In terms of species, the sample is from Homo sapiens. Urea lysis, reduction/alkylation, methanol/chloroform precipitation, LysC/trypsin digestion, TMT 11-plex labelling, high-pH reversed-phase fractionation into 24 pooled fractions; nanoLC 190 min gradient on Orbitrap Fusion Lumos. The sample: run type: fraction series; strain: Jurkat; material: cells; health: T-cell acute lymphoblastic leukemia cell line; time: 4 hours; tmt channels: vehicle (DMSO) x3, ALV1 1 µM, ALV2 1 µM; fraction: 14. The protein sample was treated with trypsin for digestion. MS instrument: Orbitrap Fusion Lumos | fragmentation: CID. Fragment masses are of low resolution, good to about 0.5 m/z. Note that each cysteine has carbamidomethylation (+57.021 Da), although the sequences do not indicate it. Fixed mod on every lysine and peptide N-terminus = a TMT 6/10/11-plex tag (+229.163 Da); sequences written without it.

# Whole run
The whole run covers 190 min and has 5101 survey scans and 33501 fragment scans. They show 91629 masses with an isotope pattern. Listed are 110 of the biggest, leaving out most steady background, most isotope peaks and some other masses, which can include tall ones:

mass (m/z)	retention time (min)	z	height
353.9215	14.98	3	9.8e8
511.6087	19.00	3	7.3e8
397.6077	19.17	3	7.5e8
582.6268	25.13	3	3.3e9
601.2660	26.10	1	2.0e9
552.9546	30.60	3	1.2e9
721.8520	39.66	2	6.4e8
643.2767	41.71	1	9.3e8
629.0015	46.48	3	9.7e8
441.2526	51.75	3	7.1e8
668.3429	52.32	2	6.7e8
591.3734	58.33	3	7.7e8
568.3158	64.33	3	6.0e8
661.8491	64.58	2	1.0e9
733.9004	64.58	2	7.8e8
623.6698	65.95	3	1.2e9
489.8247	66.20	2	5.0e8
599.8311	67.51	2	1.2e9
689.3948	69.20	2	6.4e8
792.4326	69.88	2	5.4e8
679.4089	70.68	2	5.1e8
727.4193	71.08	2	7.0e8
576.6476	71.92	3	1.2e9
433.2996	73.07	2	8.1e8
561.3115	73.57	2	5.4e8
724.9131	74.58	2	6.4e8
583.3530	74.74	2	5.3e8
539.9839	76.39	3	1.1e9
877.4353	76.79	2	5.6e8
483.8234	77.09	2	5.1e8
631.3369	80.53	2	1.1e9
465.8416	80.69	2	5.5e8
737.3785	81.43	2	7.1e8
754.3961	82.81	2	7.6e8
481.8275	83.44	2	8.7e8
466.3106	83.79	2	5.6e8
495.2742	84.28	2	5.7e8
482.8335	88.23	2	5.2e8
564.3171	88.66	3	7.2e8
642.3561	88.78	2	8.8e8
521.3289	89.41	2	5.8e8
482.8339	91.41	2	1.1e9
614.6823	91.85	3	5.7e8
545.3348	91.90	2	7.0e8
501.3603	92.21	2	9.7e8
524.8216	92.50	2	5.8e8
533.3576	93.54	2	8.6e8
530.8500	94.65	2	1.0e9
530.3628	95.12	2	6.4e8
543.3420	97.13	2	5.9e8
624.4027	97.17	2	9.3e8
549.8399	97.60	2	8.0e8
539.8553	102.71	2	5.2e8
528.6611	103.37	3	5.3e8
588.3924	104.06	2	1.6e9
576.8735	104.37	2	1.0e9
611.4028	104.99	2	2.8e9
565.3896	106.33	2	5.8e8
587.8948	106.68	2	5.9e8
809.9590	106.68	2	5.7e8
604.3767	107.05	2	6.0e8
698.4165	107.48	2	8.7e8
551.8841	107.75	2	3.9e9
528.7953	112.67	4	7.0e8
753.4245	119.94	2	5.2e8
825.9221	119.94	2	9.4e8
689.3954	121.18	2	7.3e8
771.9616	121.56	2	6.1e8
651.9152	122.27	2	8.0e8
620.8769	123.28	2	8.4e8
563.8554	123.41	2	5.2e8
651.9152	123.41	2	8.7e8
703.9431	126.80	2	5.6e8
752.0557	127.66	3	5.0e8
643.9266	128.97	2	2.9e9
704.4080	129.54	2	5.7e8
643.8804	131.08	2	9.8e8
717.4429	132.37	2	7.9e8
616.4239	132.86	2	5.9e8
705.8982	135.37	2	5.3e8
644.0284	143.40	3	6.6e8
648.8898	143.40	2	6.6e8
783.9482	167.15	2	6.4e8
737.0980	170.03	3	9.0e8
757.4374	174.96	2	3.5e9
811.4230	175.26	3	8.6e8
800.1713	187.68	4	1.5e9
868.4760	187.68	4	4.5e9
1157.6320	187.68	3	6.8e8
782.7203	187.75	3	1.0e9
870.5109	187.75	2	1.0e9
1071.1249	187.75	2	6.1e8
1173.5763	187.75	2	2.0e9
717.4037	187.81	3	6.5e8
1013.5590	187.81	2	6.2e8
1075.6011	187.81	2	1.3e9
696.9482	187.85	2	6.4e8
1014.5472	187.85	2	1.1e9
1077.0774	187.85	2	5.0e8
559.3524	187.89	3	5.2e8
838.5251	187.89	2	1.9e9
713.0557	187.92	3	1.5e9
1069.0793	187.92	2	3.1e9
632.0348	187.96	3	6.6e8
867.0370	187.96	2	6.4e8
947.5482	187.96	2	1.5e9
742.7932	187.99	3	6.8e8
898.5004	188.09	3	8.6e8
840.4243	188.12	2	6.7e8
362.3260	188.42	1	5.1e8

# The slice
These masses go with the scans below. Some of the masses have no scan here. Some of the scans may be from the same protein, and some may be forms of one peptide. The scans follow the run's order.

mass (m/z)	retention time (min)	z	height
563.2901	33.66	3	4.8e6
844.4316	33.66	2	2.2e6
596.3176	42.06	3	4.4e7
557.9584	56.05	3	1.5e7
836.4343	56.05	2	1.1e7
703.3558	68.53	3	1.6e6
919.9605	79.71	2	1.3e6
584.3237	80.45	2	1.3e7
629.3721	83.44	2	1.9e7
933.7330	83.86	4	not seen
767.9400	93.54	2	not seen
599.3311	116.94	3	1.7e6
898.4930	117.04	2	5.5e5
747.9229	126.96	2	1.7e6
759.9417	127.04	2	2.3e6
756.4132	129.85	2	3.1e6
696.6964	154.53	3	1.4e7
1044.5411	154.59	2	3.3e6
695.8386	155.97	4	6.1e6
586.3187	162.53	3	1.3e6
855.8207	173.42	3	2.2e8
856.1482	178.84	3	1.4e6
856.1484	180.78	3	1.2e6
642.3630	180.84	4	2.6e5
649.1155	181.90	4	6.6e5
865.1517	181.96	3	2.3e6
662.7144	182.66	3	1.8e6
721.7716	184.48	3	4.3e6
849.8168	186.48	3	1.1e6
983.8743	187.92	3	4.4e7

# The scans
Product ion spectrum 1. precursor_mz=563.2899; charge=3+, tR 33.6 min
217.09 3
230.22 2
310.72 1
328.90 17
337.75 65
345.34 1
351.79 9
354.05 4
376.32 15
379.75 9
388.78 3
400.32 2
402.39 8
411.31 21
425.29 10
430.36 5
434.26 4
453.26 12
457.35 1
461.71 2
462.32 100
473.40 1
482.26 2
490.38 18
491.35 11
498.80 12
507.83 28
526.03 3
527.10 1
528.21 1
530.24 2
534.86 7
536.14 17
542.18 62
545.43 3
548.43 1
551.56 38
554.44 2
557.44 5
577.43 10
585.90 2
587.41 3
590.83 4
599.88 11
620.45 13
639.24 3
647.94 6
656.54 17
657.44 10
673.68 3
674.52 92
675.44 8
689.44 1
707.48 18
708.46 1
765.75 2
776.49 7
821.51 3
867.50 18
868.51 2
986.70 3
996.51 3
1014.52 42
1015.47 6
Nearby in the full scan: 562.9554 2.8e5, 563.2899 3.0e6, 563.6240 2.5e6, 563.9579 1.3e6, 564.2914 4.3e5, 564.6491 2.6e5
Assigned peaks: 376.32 [y1 +K], 490.38 [y2 +N], 577.43 [y3 +S], 674.52 [y4 +P], 337.75 [y4++], 821.51 [y5 +M(ox)], 411.31 [y5++], 534.86 [y7++ +SC], 400.32 [b2 +AV], 457.35 [b3 +G], 620.45 [b4 +Y], 707.48 [b5 +S], 867.50 [b6 +C], 434.26 [b6++], 1014.52 [b7 +M(ox)], 507.83 [b7++], 599.88 [b9++ +PS], 402.39 [y5-H2O++], 425.29 [b6-H2O++], 996.51 [b7-H2O], 498.80 [b7-H2O++], 590.83 [b9-H2O++], 647.94 [b10-H2O++], 675.44 [y4 iso1], 708.46 [b5 iso1], 868.51 [b6 iso1], 1015.47 [b7 iso1]
Ranking:
1. AVGYSCM(ox)PSNK, 99%
Protein: Nucleoporin p54 (NUP54, Q7Z3B4)

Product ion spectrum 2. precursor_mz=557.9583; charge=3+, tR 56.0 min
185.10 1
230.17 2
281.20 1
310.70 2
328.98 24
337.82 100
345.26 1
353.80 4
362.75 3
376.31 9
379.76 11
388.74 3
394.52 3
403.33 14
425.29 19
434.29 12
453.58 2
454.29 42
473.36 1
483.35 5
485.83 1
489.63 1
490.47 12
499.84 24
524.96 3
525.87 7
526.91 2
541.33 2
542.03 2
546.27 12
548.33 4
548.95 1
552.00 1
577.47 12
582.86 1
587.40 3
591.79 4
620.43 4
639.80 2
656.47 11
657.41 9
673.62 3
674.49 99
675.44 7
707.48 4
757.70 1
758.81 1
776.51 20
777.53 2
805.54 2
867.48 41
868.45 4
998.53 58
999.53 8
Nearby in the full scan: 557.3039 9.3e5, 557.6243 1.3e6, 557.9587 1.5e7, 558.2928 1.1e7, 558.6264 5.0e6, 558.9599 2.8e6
Relative to scan 1, the neutral mass is about 15.99 Da lighter. Recurring here: scan 1's b5, b6, b6++, y1, y2, y3, y4 and y4++. Moved by the same mass, divided by the ion's charge: that scan's b7 to 998.53, b7++ to 499.84, b9++ to 591.79, y5 to 805.54, y5++ to 403.33.
Assigned peaks: 376.31 [y1 +K], 490.47 [y2 +N], 577.47 [y3 +S], 674.49 [y4 +P], 337.82 [y4++], 805.54 [y5 +M], 403.33 [y5++], 483.35 [y6++ +C], 620.43 [b4], 707.48 [b5 +S], 867.48 [b6 +C], 434.29 [b6++], 998.53 [b7 +M], 499.84 [b7++], 548.33 [b8++ +P], 591.79 [b9++ +S], 656.47 [y4-H2O], 425.29 [b6-H2O++], 639.80 [b10-H2O++], 675.44 [y4 iso1], 868.45 [b6 iso1], 999.53 [b7 iso1]
Ranking:
1. AVGYSCMPSNK, 99%
Protein: Nucleoporin p54 (NUP54, Q7Z3B4)

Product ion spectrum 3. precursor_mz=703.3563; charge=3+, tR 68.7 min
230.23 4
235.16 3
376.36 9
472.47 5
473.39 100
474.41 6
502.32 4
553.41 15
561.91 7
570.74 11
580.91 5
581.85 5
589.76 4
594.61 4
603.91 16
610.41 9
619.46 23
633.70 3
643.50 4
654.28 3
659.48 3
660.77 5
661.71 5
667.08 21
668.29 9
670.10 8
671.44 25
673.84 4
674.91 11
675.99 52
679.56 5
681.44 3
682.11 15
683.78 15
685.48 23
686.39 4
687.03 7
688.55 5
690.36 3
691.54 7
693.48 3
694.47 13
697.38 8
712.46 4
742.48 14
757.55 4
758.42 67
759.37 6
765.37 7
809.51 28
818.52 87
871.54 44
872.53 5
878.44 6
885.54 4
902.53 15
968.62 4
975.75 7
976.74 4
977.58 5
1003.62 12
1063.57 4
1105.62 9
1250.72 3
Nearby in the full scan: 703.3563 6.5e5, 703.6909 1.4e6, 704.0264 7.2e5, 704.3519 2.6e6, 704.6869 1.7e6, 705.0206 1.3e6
Assigned peaks: 376.36 [y1 +K], 473.39 [y2 +P], 685.48 [y4 +PD], 742.48 [y5 +G], 902.53 [y6 +C], 1003.62 [y7 +T], 502.32 [y7++], 570.74 [y8++ +H], 619.46 [y9++ +P], 675.99 [y10++ +I], 643.50 [b3 +YSY], 758.42 [b4 +D], 871.54 [b5 +I], 968.62 [b6 +P], 1105.62 [b7 +H], 553.41 [b7++], 603.91 [b8++ +T], 683.78 [b9++ +C], 712.46 [b10++ +G], 818.52 [b12++ +PD], 885.54 [y6-NH3], 610.41 [y9-H2O++], 667.08 [y10-H2O++], 674.91 [b9-H2O++], 809.51 [b12-H2O++], 474.41 [y2 iso1], 686.39 [y4 iso1], 759.37 [b4 iso1], 872.53 [b5 iso1]
Ranking:
1. YSYDIPHTCGPDPK, 99%
Protein: Alpha-mannosidase 2 (MAN2A1, Q16706)

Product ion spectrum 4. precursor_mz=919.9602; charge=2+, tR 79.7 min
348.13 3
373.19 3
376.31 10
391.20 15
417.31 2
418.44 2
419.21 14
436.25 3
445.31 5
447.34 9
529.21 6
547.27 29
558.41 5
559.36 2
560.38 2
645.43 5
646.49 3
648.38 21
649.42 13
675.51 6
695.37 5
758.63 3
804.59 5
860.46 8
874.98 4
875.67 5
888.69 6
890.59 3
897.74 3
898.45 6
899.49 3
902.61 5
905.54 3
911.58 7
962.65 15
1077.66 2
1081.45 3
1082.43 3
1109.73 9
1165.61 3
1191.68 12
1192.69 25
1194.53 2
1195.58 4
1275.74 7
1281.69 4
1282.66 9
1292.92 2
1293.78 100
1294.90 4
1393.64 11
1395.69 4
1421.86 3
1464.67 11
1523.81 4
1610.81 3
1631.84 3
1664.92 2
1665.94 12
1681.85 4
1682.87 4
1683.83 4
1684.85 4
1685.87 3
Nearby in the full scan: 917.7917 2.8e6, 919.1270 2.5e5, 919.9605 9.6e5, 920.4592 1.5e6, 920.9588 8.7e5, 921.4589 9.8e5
Assigned peaks: 547.27 [y5], 648.38 [y6 +T], 1081.45 [y10], 1194.53 [y11 +L], 1281.69 [y12 +S], 445.31 [b3 +SGA], 558.41 [b4 +L], 645.43 [b5 +S], 758.63 [b6 +L], 1191.68 [b10], 1664.92 [b15], 417.31 [a3], 890.59 [a7], 1464.67 [a13], 559.36 [b4 iso1]
Ranking:
1. SGALSLCSADTSLGDR, 99%
Protein: Pericentrin (PCNT, O95613)

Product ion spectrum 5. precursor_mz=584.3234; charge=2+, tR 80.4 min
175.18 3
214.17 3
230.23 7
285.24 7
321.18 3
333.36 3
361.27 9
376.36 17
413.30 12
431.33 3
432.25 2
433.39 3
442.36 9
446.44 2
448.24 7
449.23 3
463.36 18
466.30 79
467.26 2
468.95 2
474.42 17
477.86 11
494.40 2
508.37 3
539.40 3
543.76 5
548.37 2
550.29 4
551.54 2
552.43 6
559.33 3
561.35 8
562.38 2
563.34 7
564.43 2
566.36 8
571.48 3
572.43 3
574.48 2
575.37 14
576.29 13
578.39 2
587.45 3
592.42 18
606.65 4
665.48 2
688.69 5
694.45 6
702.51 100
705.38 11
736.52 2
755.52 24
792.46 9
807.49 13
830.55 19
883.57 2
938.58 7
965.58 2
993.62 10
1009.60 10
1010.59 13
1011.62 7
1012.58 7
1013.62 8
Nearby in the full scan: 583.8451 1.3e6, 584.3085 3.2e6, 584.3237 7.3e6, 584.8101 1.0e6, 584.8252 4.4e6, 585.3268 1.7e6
Assigned peaks: 175.18 [y1 +R], 466.30 [y3 +QY], 694.45 [y5 +LD], 807.49 [y6 +L], 361.27 [b1 +M], 474.42 [b2 +L], 587.45 [b3 +L], 702.51 [b4 +D], 830.55 [b5 +Q], 993.62 [b6 +Y], 321.18 [y2-NH3], 448.24 [y3-H2O], 563.34 [y4-H2O], 333.36 [a1], 446.44 [a2], 965.58 [a6], 575.37 [p-H2O++], 467.26 [y3 iso1], 564.43 [y4-H2O iso1]
Ranking:
1. MLLDQYR, 99%
Protein: Alpha-mannosidase 2 (MAN2A1, Q16706)

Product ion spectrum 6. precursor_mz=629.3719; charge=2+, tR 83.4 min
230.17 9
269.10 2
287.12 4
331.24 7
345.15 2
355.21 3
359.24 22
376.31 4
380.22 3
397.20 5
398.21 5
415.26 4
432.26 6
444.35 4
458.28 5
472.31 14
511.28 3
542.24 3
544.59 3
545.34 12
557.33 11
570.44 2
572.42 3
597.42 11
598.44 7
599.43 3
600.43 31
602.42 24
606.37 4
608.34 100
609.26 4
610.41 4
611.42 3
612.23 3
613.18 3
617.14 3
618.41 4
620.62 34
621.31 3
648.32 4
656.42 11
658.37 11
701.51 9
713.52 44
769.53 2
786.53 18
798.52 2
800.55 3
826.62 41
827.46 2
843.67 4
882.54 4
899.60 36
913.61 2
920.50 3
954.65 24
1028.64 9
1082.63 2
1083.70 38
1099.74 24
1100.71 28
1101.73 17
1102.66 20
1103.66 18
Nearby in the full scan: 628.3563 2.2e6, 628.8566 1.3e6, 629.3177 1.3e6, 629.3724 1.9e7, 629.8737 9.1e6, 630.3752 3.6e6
Assigned peaks: 432.26 [y3 +QER], 545.34 [y4 +L], 658.37 [y5 +L], 786.53 [y6 +Q], 899.60 [y7 +L], 359.24 [b1 +E], 472.31 [b2 +L], 600.43 [b3 +Q], 713.52 [b4 +L], 826.62 [b5 +L], 954.65 [b6 +Q], 1083.70 [b7 +E], 287.12 [y2-NH3], 415.26 [y3-NH3], 769.53 [y6-NH3], 882.54 [y7-NH3], 331.24 [a1], 444.35 [a2], 572.42 [a3], 620.62 [p-H2O++], 827.46 [b5 iso1]
Ranking:
1. ELQLLQER, 99%
Protein: Pericentrin (PCNT, O95613)

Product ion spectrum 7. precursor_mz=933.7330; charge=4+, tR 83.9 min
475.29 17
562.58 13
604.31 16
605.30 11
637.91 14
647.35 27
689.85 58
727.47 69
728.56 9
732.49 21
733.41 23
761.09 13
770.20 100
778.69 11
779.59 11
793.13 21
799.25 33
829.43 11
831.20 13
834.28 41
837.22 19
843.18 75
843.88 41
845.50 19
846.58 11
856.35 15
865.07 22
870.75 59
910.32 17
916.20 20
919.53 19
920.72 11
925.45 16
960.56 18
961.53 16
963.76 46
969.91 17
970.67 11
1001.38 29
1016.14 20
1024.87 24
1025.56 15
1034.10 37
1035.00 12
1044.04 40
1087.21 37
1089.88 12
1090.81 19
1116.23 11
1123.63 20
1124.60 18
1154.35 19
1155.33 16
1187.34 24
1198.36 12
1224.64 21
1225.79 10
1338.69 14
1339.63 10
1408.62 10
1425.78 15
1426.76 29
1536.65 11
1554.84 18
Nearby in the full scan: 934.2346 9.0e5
Assigned peaks: 475.29 [y4], 604.31 [y5 +E], 732.49 [y6 +Q], 845.50 [y7 +L], 960.56 [y8 +D], 1123.63 [y9 +Y], 562.58 [y9++], 1224.64 [y10 +T], 1338.69 [y11 +N], 1425.78 [y12 +S], 834.28 [y14++ +LQ], 843.18 [b11++], 969.91 [b14++ +PGV], 689.85 [b15+++ +Q], 727.47 [b16+++ +L], 1154.35 [b17++ +Q], 799.25 [b18+++ +S], 870.75 [b20+++ +NT], 1044.04 [b24+++], 1408.62 [y12-NH3], 1024.87 [y18++ or b15-H2O++], 846.58 [y7 iso1], 1225.79 [y10 iso1], 1339.63 [y11 iso1]
Ranking:
1. KFEGEPATHTQPGVQLQSNTYDLQESNVR, 99%
Protein: Septin-6 (SEPTIN6, Q14141)

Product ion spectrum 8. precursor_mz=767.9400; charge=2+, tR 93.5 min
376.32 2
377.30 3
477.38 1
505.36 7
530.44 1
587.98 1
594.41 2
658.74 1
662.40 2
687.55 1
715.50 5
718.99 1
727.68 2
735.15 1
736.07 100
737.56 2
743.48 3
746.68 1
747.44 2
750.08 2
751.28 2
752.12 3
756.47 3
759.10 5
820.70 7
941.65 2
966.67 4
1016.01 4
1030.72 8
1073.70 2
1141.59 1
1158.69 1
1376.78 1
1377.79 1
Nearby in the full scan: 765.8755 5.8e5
Assigned peaks: 376.32 [y1 +K], 594.41 [y3 +AM(ox)], 1030.72 [y7], 377.30 [b1 +F], 715.50 [b4 +QPL], 477.38 [a2], 759.10 [p-H2O++]
Ranking:
1. FQPLPEAM(ox)K, 99%
Protein: Pericentrin (PCNT, O95613)

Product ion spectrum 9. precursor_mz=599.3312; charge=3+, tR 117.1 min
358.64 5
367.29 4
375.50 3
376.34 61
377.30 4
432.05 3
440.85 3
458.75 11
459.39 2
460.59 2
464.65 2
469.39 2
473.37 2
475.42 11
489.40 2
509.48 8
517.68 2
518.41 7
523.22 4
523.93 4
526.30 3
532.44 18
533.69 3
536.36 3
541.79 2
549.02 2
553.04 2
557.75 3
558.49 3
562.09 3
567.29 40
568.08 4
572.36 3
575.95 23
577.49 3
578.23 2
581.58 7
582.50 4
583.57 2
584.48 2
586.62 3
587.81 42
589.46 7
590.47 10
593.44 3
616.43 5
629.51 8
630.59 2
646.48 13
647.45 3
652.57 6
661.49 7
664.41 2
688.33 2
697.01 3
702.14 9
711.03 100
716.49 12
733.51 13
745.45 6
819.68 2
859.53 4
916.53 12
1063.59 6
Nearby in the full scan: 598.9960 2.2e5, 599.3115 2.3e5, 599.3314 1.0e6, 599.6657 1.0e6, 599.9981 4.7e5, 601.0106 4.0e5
Assigned peaks: 376.34 [y1 +K], 475.42 [y2 +V], 589.46 [y3 +N], 646.48 [y4 +G], 733.51 [y5 +S], 440.85 [y6++ +F], 469.39 [y7++ +G], 526.30 [y8++ +N], 616.43 [b3 +CLL], 745.45 [b4 +E], 859.53 [b5 +N], 916.53 [b6 +G], 458.75 [b6++], 1063.59 [b7 +F], 532.44 [b7++], 575.95 [b8++ +S], 711.03 [b11++ +GNV], 716.49 [y5-NH3], 702.14 [b11-H2O++], 377.30 [y1 iso1]
Ranking:
1. CLLENGFSGNVK, 99%
Protein: Ribosome quality control complex subunit NEMF (NEMF, O60524)

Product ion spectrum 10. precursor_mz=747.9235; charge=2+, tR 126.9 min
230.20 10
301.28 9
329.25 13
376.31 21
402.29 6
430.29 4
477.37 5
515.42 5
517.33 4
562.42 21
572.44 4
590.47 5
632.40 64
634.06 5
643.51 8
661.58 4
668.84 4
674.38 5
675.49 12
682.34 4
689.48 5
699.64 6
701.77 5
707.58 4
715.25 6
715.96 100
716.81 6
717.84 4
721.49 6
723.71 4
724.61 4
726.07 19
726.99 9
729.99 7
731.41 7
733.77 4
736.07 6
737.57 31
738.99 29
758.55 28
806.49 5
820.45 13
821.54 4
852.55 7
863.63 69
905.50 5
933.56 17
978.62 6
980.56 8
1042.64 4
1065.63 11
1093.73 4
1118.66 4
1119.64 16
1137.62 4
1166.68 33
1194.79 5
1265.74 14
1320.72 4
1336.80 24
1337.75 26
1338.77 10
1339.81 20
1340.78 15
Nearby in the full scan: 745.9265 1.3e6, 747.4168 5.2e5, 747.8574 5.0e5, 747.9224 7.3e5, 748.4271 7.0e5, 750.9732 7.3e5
Assigned peaks: 376.31 [y1 +K], 562.42 [y2 +W], 675.49 [y3 +L], 806.49 [y4 +M], 863.63 [y5 +G], 978.62 [y6 +D], 1065.63 [y7 +S], 1166.68 [y8 +T], 329.25 [b1 +V], 430.29 [b2 +T], 517.33 [b3 +S], 632.40 [b4 +D], 689.48 [b5 +G], 820.45 [b6 +M], 933.56 [b7 +L], 1119.64 [b8 +W], 301.28 [a1], 402.29 [a2], 738.99 [p-H2O++], 821.54 [b6 iso1]
Ranking:
1. VTSDGMLWK, 99%
Protein: F-box/WD repeat-containing protein 1A (BTRC, Q9Y297)

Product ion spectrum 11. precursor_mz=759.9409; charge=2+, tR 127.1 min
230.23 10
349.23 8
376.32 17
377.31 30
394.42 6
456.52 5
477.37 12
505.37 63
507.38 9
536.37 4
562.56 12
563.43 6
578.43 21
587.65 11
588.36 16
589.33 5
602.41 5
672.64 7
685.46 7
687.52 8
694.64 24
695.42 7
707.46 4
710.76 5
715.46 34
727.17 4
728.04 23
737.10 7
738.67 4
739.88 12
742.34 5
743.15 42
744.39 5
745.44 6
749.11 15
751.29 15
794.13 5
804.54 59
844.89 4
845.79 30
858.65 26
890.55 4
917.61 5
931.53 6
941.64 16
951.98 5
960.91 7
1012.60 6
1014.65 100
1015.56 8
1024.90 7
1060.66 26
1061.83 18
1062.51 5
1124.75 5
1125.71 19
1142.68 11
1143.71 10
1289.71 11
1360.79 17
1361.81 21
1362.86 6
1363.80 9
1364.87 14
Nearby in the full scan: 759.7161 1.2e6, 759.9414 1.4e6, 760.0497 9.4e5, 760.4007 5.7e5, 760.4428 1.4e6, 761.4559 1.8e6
Against scan 8, the neutral mass is about 16.00 Da lighter. Shared peaks include scan 8's b1, b4 and y1. Shifted by that mass: that scan's y3 to 578.43, y7 to 1014.65.
Assigned peaks: 376.32 [y1 +K], 507.38 [y2 +M], 578.43 [y3 +A], 707.46 [y4 +E], 804.54 [y5 +P], 917.61 [y6 +L], 1014.65 [y7 +P], 1142.68 [y8 +Q], 377.31 [b1 +F], 505.37 [b2 +Q], 602.41 [b3 +P], 715.46 [b4 +L], 941.64 [b6 +PE], 1012.60 [b7 +A], 1143.71 [b8 +M], 1124.75 [y8-H2O], 349.23 [a1], 477.37 [a2], 687.52 [a4], 1125.71 [b8-H2O or y8-NH3], 751.29 [p-H2O++], 1015.56 [y7 iso1]
Ranking:
1. FQPLPEAMK, 99%
Protein: Pericentrin (PCNT, O95613)

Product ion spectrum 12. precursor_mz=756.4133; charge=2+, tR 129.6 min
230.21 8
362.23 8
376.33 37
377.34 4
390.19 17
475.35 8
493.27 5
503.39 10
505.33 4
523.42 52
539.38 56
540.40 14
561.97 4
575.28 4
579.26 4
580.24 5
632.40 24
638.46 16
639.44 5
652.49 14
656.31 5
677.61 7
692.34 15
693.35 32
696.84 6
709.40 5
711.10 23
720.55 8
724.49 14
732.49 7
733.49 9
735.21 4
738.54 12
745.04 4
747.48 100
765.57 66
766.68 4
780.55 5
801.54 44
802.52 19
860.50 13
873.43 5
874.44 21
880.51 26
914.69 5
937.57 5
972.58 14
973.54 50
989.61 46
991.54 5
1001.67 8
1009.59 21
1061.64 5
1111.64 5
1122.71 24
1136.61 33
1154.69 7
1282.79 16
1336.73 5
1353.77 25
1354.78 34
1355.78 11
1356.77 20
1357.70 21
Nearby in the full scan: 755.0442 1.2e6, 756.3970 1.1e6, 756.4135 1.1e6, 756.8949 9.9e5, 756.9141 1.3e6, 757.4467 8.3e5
Assigned peaks: 376.33 [y1 +K], 523.42 [y2 +F], 652.49 [y3 +E], 765.57 [y4 +L], 880.51 [y5 +D], 1009.59 [y6 +E], 1122.71 [y7 +L], 561.97 [y7++], 390.19 [b1 +C], 503.39 [b2 +L], 632.40 [b3 +E], 860.50 [b5 +DL], 989.61 [b6 +E], 1136.61 [b7 +F], 991.54 [y6-H2O], 362.23 [a1], 475.35 [a2], 747.48 [p-H2O++], 377.34 [y1 iso1], 766.68 [y4 iso1]
Ranking:
1. CLEDLEFK, 99%
Protein: Pericentrin (PCNT, O95613)

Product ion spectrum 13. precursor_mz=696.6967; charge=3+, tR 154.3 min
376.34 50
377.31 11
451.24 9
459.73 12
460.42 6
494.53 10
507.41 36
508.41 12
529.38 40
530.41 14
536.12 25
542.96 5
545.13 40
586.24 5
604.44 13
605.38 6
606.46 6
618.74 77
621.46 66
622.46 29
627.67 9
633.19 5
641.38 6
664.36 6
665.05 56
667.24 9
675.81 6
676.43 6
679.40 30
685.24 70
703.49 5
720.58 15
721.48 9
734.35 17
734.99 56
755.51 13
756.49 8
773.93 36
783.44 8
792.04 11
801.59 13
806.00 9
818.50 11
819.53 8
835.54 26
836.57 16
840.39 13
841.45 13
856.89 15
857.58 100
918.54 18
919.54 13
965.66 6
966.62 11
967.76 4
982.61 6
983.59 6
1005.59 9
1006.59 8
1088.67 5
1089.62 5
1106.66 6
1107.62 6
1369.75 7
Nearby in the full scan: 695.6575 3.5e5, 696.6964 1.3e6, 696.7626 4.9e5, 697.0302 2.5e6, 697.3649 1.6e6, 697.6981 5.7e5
Assigned peaks: 376.34 [y1 +K], 507.41 [y2 +M], 621.46 [y3 +N], 720.58 [y4 +V], 835.54 [y5 +D], 982.61 [y6 +F], 667.24 [y9++ +YST], 529.38 [b3 +DAL], 755.51 [b5 +PE], 918.54 [b6 +Y], 1005.59 [b7 +S], 1106.66 [b8 +T], 627.67 [b9++ +F], 685.24 [b10++ +D], 734.35 [b11++ +V], 856.89 [b13++ +NM], 604.44 [y3-NH3], 703.49 [y4-NH3], 818.50 [y5-NH3], 965.66 [y6-NH3], 494.53 [b7-H2O++], 1088.67 [b8-H2O], 545.13 [b8-H2O++], 618.74 [b9-H2O++], 675.81 [b10-H2O++], 377.31 [y1 iso1], 508.41 [y2 iso1], 530.41 [b3 iso1], 605.38 [y3-NH3 iso1], 622.46 [y3 iso1], 721.48 [y4 iso1], 756.49 [b5 iso1], 836.57 [y5 iso1], 919.54 [b6 iso1]
Ranking:
1. DALPEYSTFDVNMK, 99%
Protein: Large ribosomal subunit protein bL19m (MRPL19, P49406)

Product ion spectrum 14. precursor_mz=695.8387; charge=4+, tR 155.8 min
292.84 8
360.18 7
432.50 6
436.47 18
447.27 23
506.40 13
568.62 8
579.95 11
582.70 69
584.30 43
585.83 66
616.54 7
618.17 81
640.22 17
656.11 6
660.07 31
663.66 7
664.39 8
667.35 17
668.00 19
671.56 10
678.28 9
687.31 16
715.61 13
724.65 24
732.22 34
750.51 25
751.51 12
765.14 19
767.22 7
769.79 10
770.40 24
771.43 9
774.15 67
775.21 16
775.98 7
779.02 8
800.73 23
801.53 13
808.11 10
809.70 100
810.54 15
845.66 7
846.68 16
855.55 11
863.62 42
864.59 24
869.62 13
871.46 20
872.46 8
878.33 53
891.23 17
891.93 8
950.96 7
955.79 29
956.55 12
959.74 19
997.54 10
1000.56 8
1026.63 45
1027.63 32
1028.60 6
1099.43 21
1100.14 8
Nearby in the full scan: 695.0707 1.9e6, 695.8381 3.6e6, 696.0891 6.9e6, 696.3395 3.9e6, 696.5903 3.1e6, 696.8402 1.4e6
Assigned peaks: 360.18 [y3 +GQR], 447.27 [y4 +S], 584.30 [y5 +H], 292.84 [y5++], 770.40 [y7 +AD], 871.46 [y8 +T], 436.47 [y8++], 1000.56 [y9 +E], 616.54 [y11++ +CA], 660.07 [y12++ +S], 724.65 [y13++ +E], 774.15 [y14++ +V], 809.70 [y15++ +A], 878.33 [y16++ +H], 585.83 [y16+++], 959.74 [y17++ +Y], 640.22 [y17+++], 506.40 [b2 +LY], 750.51 [b4 +PF], 863.62 [b5 +I], 432.50 [b5++], 1026.63 [b6 +Y], 582.70 [b7++ +H], 618.17 [b8++ +A], 667.35 [b9++ +V], 732.22 [b10++ +E], 855.55 [b12++ +SC], 891.23 [b13++ +A], 955.79 [b14++ +E], 779.02 [b18+++], 845.66 [b5-H2O], 846.68 [b12-H2O++], 751.51 [b4 iso1], 771.43 [y7 iso1], 864.59 [b5 iso1], 872.46 [y8 iso1], 1027.63 [b6 iso1]
Ranking:
1. LYPFIYHAVESCAETADHSGQR, 99%
Protein: Poly(ADP-ribose) glycohydrolase (PARG, Q86W56)

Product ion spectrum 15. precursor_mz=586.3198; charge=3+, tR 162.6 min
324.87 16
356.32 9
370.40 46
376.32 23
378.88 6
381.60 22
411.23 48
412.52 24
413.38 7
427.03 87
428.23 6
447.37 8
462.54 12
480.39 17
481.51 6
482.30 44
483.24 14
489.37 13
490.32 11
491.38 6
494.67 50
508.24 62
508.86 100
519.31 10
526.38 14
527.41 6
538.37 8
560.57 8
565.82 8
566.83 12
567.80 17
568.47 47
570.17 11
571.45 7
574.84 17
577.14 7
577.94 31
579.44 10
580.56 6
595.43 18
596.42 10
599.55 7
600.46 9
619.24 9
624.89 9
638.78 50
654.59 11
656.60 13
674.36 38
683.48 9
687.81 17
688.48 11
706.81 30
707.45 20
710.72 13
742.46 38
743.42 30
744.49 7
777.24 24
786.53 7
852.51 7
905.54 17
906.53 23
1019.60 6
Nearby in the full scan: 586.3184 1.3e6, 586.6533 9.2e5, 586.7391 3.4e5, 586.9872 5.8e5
Assigned peaks: 411.23 [y4], 482.30 [y5 +A], 595.43 [y6 +I], 742.46 [y7 +F], 905.54 [y8 +Y], 480.39 [b2 +IH], 579.44 [b3 +V], 370.40 [b4++ +C], 852.51 [b5 +L], 427.03 [b5++], 508.24 [b6++ +Y], 638.78 [b8++ +FI], 674.36 [b9++ +A], 481.51 [b2 iso1], 483.24 [y5 iso1]
Ranking:
1. IHVCLYFIAPTGH, 99%
Protein: Septin-6 (SEPTIN6, Q14141)

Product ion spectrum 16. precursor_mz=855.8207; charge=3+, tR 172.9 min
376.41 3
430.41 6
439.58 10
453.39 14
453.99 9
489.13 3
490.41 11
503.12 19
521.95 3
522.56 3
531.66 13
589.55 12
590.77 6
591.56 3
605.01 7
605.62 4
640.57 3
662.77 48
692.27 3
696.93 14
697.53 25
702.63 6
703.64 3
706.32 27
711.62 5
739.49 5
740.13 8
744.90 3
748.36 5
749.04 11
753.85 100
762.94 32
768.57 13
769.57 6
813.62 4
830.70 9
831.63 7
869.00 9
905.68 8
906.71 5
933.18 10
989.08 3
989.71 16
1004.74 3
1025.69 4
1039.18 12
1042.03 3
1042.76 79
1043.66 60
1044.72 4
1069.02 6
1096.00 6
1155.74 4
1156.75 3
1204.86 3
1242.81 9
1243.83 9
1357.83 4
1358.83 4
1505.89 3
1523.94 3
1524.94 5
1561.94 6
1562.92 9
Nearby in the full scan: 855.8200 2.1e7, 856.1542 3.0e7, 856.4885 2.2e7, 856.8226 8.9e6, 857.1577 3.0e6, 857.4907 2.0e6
Assigned peaks: 376.41 [y1 +K], 490.41 [y2 +N], 589.55 [y3 +V], 702.63 [y4 +L], 830.70 [y5 +Q], 1042.76 [y7 +PD], 521.95 [y7++], 1155.74 [y8 +L], 1242.81 [y9 +S], 1357.83 [y10 +D], 1561.94 [y12 +GF], 430.41 [b2 +TV], 640.57 [b4 +PL], 711.62 [b5 +A], 768.57 [b6 +G], 905.68 [b7 +H], 453.39 [b7++], 1004.74 [b8 +V], 503.12 [b8++], 531.66 [b9++ +G], 605.01 [b10++ +F], 662.77 [b11++ +D], 706.32 [b12++ +S], 1523.94 [b13 +L], 989.08 [b17++], 813.62 [y5-NH3], 1025.69 [y7-NH3], 696.93 [b12-H2O++], 1505.89 [b13-H2O], 753.85 [b13-H2O++], 703.64 [y4 iso1], 769.57 [b6 iso1], 906.71 [b7 iso1], 1043.66 [y7 iso1], 1156.75 [y8 iso1], 1243.83 [y9 iso1], 1358.83 [y10 iso1]
Ranking:
1. TVPLAGHVGFDSLPDQLVNK, 99%
Protein: Septin-6 (SEPTIN6, Q14141)

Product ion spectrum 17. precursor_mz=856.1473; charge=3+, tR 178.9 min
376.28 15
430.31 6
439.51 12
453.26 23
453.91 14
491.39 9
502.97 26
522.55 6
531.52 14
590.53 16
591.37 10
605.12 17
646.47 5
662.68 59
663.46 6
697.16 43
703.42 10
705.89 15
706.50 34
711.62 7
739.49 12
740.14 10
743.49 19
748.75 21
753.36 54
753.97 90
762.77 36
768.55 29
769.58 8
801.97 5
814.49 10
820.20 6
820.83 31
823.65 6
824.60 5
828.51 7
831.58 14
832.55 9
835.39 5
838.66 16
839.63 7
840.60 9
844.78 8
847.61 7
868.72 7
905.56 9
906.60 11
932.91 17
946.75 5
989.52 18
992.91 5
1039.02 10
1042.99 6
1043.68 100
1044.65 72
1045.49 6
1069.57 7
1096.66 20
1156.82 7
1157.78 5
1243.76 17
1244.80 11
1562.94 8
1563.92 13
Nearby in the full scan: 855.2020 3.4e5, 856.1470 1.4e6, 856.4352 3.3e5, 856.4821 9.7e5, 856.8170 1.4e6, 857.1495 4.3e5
Compared with scan 16, the neutral mass is about 0.98 Da heavier. Shared peaks include that scan's b7++, b8++, b9++, b10++, b11++, b12++, b17++ and y1.
Assigned peaks: 376.28 [y1 +K], 491.39 [y2 +N(deam)], 590.53 [y3 +V], 703.42 [y4 +L], 831.58 [y5 +Q], 946.75 [y6 +D], 1043.68 [y7 +P], 1156.82 [y8 +L], 1243.76 [y9 +S], 753.36 [y11++ +FD], 1562.94 [y12 +G], 430.31 [b2 +TV], 711.62 [b5 +PLA], 768.55 [b6 +G], 905.56 [b7 +H], 453.26 [b7++], 502.97 [b8++ +V], 531.52 [b9++ +G], 605.12 [b10++ +F], 662.68 [b11++ +D], 705.89 [b12++ +S], 762.77 [b13++ +L], 868.72 [b15++ +PD], 932.91 [b16++ +Q], 989.52 [b17++ +L], 1039.02 [b18++ +V], 814.49 [y5-NH3], 697.16 [b12-H2O++], 801.97 [b14-H2O++], 769.58 [b6 iso1], 832.55 [y5 iso1], 1044.65 [y7 iso1], 1157.78 [y8 iso1], 1244.80 [y9 iso1]
Ranking:
1. TVPLAGHVGFDSLPDQLVN(deam)K, 95%
Protein: Septin-6 (SEPTIN6, Q14141)

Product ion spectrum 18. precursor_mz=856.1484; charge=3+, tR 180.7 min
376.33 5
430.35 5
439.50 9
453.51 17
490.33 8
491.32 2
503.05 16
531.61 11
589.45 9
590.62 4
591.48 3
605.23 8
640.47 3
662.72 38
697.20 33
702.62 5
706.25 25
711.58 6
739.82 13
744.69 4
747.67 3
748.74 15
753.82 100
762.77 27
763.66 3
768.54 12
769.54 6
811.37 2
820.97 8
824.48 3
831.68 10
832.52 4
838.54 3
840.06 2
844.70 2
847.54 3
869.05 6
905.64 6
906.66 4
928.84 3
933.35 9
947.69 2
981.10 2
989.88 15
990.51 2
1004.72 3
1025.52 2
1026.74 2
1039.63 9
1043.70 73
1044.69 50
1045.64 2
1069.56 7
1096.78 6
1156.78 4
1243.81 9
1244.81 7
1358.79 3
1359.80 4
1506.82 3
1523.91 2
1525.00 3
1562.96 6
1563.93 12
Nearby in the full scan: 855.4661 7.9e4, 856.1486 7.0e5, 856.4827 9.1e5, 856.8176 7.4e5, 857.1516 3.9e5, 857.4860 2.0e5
Same precursor as scan 17, but 2 min later. A modification may sit on another residue here, which would move the fragments between the two sites. The peaks in common include scan 17's b16++, b17++, y1, y7, y8, y9, y11++ and y12.
Assigned peaks: 376.33 [y1 +K], 490.33 [y2 +N], 589.45 [y3 +V], 702.62 [y4 +L], 1043.70 [y7 +PDQ(deam)], 1156.78 [y8 +L], 1243.81 [y9 +S], 1358.79 [y10 +D], 753.82 [y11++ +F], 1562.96 [y12 +G], 430.35 [b2 +TV], 640.47 [b4 +PL], 711.58 [b5 +A], 768.54 [b6 +G], 905.64 [b7 +H], 453.51 [b7++], 1004.72 [b8 +V], 503.05 [b8++], 531.61 [b9++ +G], 605.23 [b10++ +F], 662.72 [b11++ +D], 706.25 [b12++ +S], 1523.91 [b13 +L], 762.77 [b13++], 933.35 [b16++ +PDQ(deam)], 989.88 [b17++ +L], 697.20 [b12-H2O++], 831.68 [y5 or y13++], 491.32 [y2 iso1], 590.62 [y3 iso1], 769.54 [b6 iso1], 906.66 [b7 iso1], 1044.69 [y7 iso1], 1244.81 [y9 iso1]
Ranking:
1. TVPLAGHVGFDSLPDQ(deam)LVNK, 90%
Protein: Septin-6 (SEPTIN6, Q14141)

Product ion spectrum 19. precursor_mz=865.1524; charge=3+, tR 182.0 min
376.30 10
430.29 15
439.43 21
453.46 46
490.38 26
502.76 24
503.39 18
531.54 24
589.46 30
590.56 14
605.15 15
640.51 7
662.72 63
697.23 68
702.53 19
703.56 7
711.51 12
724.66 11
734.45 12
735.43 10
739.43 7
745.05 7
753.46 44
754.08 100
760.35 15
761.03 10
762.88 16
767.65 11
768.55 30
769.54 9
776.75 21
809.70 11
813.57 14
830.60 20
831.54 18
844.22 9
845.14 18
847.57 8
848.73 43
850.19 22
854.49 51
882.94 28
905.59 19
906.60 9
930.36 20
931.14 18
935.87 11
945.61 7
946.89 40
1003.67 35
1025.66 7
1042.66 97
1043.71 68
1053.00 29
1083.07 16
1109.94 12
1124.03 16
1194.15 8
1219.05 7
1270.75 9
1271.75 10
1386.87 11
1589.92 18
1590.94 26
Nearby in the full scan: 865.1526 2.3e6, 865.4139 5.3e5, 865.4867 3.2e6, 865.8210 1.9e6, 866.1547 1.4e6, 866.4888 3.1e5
Compared with scan 16, this peptide measures about 28.00 Da heavier. Recurring here: scan 16's b10++, b11++, y1, y2, y3, y4, y5 and y7. Shifted by that mass: scan 16's y9 to 1270.75, y12 to 1589.92.
Assigned peaks: 376.30 [y1 +K], 490.38 [y2 +N], 589.46 [y3 +V], 702.53 [y4 +L], 830.60 [y5 +Q], 945.61 [y6 +D], 1042.66 [y7 +P], 1270.75 [y9 +S(fo)L], 1589.92 [y12 +GFD], 845.14 [y13++ +V], 1083.07 [y18++], 430.29 [b2 +TV], 640.51 [b4 +PL], 711.51 [b5 +A], 768.55 [b6 +G], 905.59 [b7 +H], 453.46 [b7++], 502.76 [b8++ +V], 531.54 [b9++ +G], 605.15 [b10++ +F], 662.72 [b11++ +D], 776.75 [b13++ +S(fo)L], 882.94 [b15++ +PD], 946.89 [b16++ +Q], 1053.00 [b18++ +LV], 1109.94 [b19++ +N], 813.57 [y5-NH3], 590.56 [y3 iso1], 703.56 [y4 iso1], 769.54 [b6 iso1], 906.60 [b7 iso1], 1043.71 [y7 iso1]
Ranking:
1. TVPLAGHVGFDS(fo)LPDQLVNK, 90%
Protein: Septin-6 (SEPTIN6, Q14141)

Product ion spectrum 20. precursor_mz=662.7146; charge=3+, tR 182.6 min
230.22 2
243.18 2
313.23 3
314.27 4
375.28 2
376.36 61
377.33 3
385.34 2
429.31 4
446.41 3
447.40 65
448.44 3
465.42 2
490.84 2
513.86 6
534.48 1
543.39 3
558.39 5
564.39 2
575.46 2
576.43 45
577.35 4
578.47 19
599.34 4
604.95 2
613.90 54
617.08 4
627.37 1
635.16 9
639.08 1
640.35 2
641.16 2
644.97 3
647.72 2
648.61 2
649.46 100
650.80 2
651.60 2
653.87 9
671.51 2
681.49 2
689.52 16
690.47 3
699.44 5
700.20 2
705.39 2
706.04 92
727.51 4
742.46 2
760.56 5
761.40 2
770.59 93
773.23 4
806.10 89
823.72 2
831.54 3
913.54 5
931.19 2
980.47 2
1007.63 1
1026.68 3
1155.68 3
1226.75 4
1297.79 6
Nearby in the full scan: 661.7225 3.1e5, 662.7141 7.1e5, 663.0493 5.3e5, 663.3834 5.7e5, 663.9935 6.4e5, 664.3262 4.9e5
Assigned peaks: 376.36 [y1 +K], 447.40 [y2 +A], 576.43 [y3 +E], 689.52 [y4 +L], 760.56 [y5 +A], 831.54 [y6 +A], 599.34 [b4], 727.51 [b5 +Q], 913.54 [b7 +GE], 1026.68 [b8 +L], 513.86 [b8++], 1155.68 [b9 +E], 578.47 [b9++], 1226.75 [b10 +A], 613.90 [b10++], 1297.79 [b11 +A], 649.46 [b11++], 706.04 [b12++ +L], 770.59 [b13++ +E], 806.10 [b14++ +A], 429.31 [y2-H2O], 558.39 [y3-H2O], 671.51 [y4-H2O], 604.95 [b10-H2O++], 377.33 [y1 iso1], 577.35 [y3 iso1], 690.47 [y4 iso1], 761.40 [y5 iso1]
Ranking:
1. GQALQGELEAALEAK, 99%
Protein: Pericentrin (PCNT, O95613)

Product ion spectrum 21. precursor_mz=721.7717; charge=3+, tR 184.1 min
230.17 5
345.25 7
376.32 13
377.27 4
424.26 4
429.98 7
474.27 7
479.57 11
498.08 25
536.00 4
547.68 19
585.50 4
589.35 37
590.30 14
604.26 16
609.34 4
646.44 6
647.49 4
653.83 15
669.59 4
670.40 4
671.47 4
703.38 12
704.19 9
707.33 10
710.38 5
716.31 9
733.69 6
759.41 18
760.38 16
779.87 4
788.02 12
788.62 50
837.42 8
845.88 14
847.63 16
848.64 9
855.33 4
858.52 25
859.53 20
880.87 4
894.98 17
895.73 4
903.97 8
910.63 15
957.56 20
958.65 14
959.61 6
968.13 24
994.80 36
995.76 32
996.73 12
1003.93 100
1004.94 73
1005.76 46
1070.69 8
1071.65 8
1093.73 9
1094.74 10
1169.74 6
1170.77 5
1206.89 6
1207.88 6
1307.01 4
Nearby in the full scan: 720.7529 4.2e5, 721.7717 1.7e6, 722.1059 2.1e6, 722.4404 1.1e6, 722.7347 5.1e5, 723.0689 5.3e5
Assigned peaks: 376.32 [y1 +K], 733.69 [y2 +K], 847.63 [y3 +N], 424.26 [y3++], 994.80 [y4 +F], 498.08 [y4++], 1093.73 [y5 +V], 547.68 [y5++], 1206.89 [y6 +L], 604.26 [y6++], 653.83 [y7++ +V], 703.38 [y8++ +V], 788.02 [y10++ +GL], 845.88 [y11++ +D], 345.25 [b1 +D], 474.27 [b2 +E], 589.35 [b3 +D], 646.44 [b4 +G], 759.41 [b5 +L], 858.52 [b6 +V], 429.98 [b6++], 957.56 [b7 +V], 479.57 [b7++], 1070.69 [b8 +L], 536.00 [b8++], 1169.74 [b9 +V], 585.50 [b9++], 894.98 [b12++ +FNK], 377.27 [y1 iso1], 590.30 [b3 iso1], 848.64 [y3 iso1], 958.65 [b7 iso1], 1170.77 [b9 iso1], 1207.88 [y6 iso1]
Ranking:
1. DEDGLVVLVFNKK, 99%
Protein: Nucleoporin p54 (NUP54, Q7Z3B4)

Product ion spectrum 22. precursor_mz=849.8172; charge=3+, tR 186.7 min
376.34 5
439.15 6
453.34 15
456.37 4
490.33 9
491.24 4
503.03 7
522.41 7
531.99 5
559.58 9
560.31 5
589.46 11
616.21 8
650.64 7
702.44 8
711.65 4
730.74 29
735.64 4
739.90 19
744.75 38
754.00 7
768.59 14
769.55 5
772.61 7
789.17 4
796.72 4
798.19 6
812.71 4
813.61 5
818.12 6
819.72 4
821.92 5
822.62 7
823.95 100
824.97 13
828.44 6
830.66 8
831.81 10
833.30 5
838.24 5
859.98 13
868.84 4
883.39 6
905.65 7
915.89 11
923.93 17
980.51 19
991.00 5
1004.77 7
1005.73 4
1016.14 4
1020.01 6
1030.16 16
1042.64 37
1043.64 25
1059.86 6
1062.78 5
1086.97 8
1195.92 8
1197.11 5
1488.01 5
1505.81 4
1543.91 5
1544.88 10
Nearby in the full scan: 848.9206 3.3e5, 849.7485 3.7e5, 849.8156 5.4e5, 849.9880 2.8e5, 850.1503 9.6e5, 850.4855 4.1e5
Assigned peaks: 376.34 [y1 +K], 490.33 [y2 +N], 589.46 [y3 +V], 702.44 [y4 +L], 830.66 [y5 +Q], 1042.64 [y7 +PD], 1543.91 [y12], 772.61 [y12++], 821.92 [y13++ +V], 1059.86 [y18++], 739.90 [y19+++ +V], 711.65 [b5], 768.59 [b6 +G], 905.65 [b7 +H], 453.34 [b7++], 1004.77 [b8 +V], 503.03 [b8++], 1505.81 [b13], 923.93 [b16++ +PDQ], 980.51 [b17++ +L], 1086.97 [b19++ +VN], 491.24 [y2 iso1], 769.55 [b6 iso1], 1005.73 [b8 iso1]
Ranking:
1. TVPLAGHVGFD(-h2o)SLPDQLVNK, 45%
2. TVPLAGHVGFDS(-h2o)LPDQLVNK, 30%
The fragments leave the site open.
Protein: Septin-6 (SEPTIN6, Q14141), if the peptide is right

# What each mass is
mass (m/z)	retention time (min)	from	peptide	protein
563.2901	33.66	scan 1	AVGYSCM(ox)PSNK	NUP54
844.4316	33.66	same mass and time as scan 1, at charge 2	AVGYSCM(ox)PSNK	NUP54
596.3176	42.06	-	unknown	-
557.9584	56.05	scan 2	AVGYSCMPSNK	NUP54
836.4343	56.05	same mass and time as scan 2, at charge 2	AVGYSCMPSNK	NUP54
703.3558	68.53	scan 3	YSYDIPHTCGPDPK	MAN2A1
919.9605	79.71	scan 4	SGALSLCSADTSLGDR	PCNT
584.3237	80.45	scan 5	MLLDQYR	MAN2A1
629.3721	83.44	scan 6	ELQLLQER	PCNT
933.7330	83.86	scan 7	KFEGEPATHTQPGVQLQSNTYDLQESNVR	SEPTIN6
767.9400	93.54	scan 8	FQPLPEAM(ox)K	PCNT
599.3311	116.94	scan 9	CLLENGFSGNVK	NEMF
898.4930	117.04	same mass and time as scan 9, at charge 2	CLLENGFSGNVK	NEMF
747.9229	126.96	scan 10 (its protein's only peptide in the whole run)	VTSDGMLWK	BTRC (rests on one peptide)
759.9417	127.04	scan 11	FQPLPEAMK	PCNT
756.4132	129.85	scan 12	CLEDLEFK	PCNT
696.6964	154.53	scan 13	DALPEYSTFDVNMK	MRPL19
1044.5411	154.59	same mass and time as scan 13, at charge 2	DALPEYSTFDVNMK	MRPL19
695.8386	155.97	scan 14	LYPFIYHAVESCAETADHSGQR	PARG
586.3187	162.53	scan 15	IHVCLYFIAPTGH	SEPTIN6
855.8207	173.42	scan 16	TVPLAGHVGFDSLPDQLVNK	SEPTIN6
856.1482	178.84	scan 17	TVPLAGHVGFDSLPDQLVN(deam)K	SEPTIN6
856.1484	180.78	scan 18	TVPLAGHVGFDSLPDQ(deam)LVNK	SEPTIN6
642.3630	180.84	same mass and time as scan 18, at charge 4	TVPLAGHVGFDSLPDQ(deam)LVNK	SEPTIN6
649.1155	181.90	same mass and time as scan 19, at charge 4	TVPLAGHVGFDS(fo)LPDQLVNK	SEPTIN6
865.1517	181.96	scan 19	TVPLAGHVGFDS(fo)LPDQLVNK	SEPTIN6
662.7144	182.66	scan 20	GQALQGELEAALEAK	PCNT
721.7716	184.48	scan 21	DEDGLVVLVFNKK	NUP54
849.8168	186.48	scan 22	TVPLAGHVGFD(-h2o)SLPDQLVNK (only a guess)	SEPTIN6, if the peptide is right
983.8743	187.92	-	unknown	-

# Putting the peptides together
- Scans 1, 2 and 21: 2 peptides of Nucleoporin p54 (NUP54, Q7Z3B4). These scans cover residues 175-198 of its 507 residues.
- Scans 3 and 5: 2 peptides of Alpha-mannosidase 2 (MAN2A1, Q16706). These scans cover residues 352-365 and 402-408 of its 1144 residues.
- Scans 4, 6, 8, 11, 12 and 20: 5 peptides of Pericentrin (PCNT, O95613). These scans cover residues 430-437, 900-907, 1785-1799, 2248-2263 and 2375-2383 of its 3336 residues.
- Scans 7, 15, 16, 17, 18 and 19: 3 peptides of Septin-6 (SEPTIN6, Q14141). These scans cover residues 16-35, 66-94 and 148-160 of its 434 residues. Scan 22 may belong here too.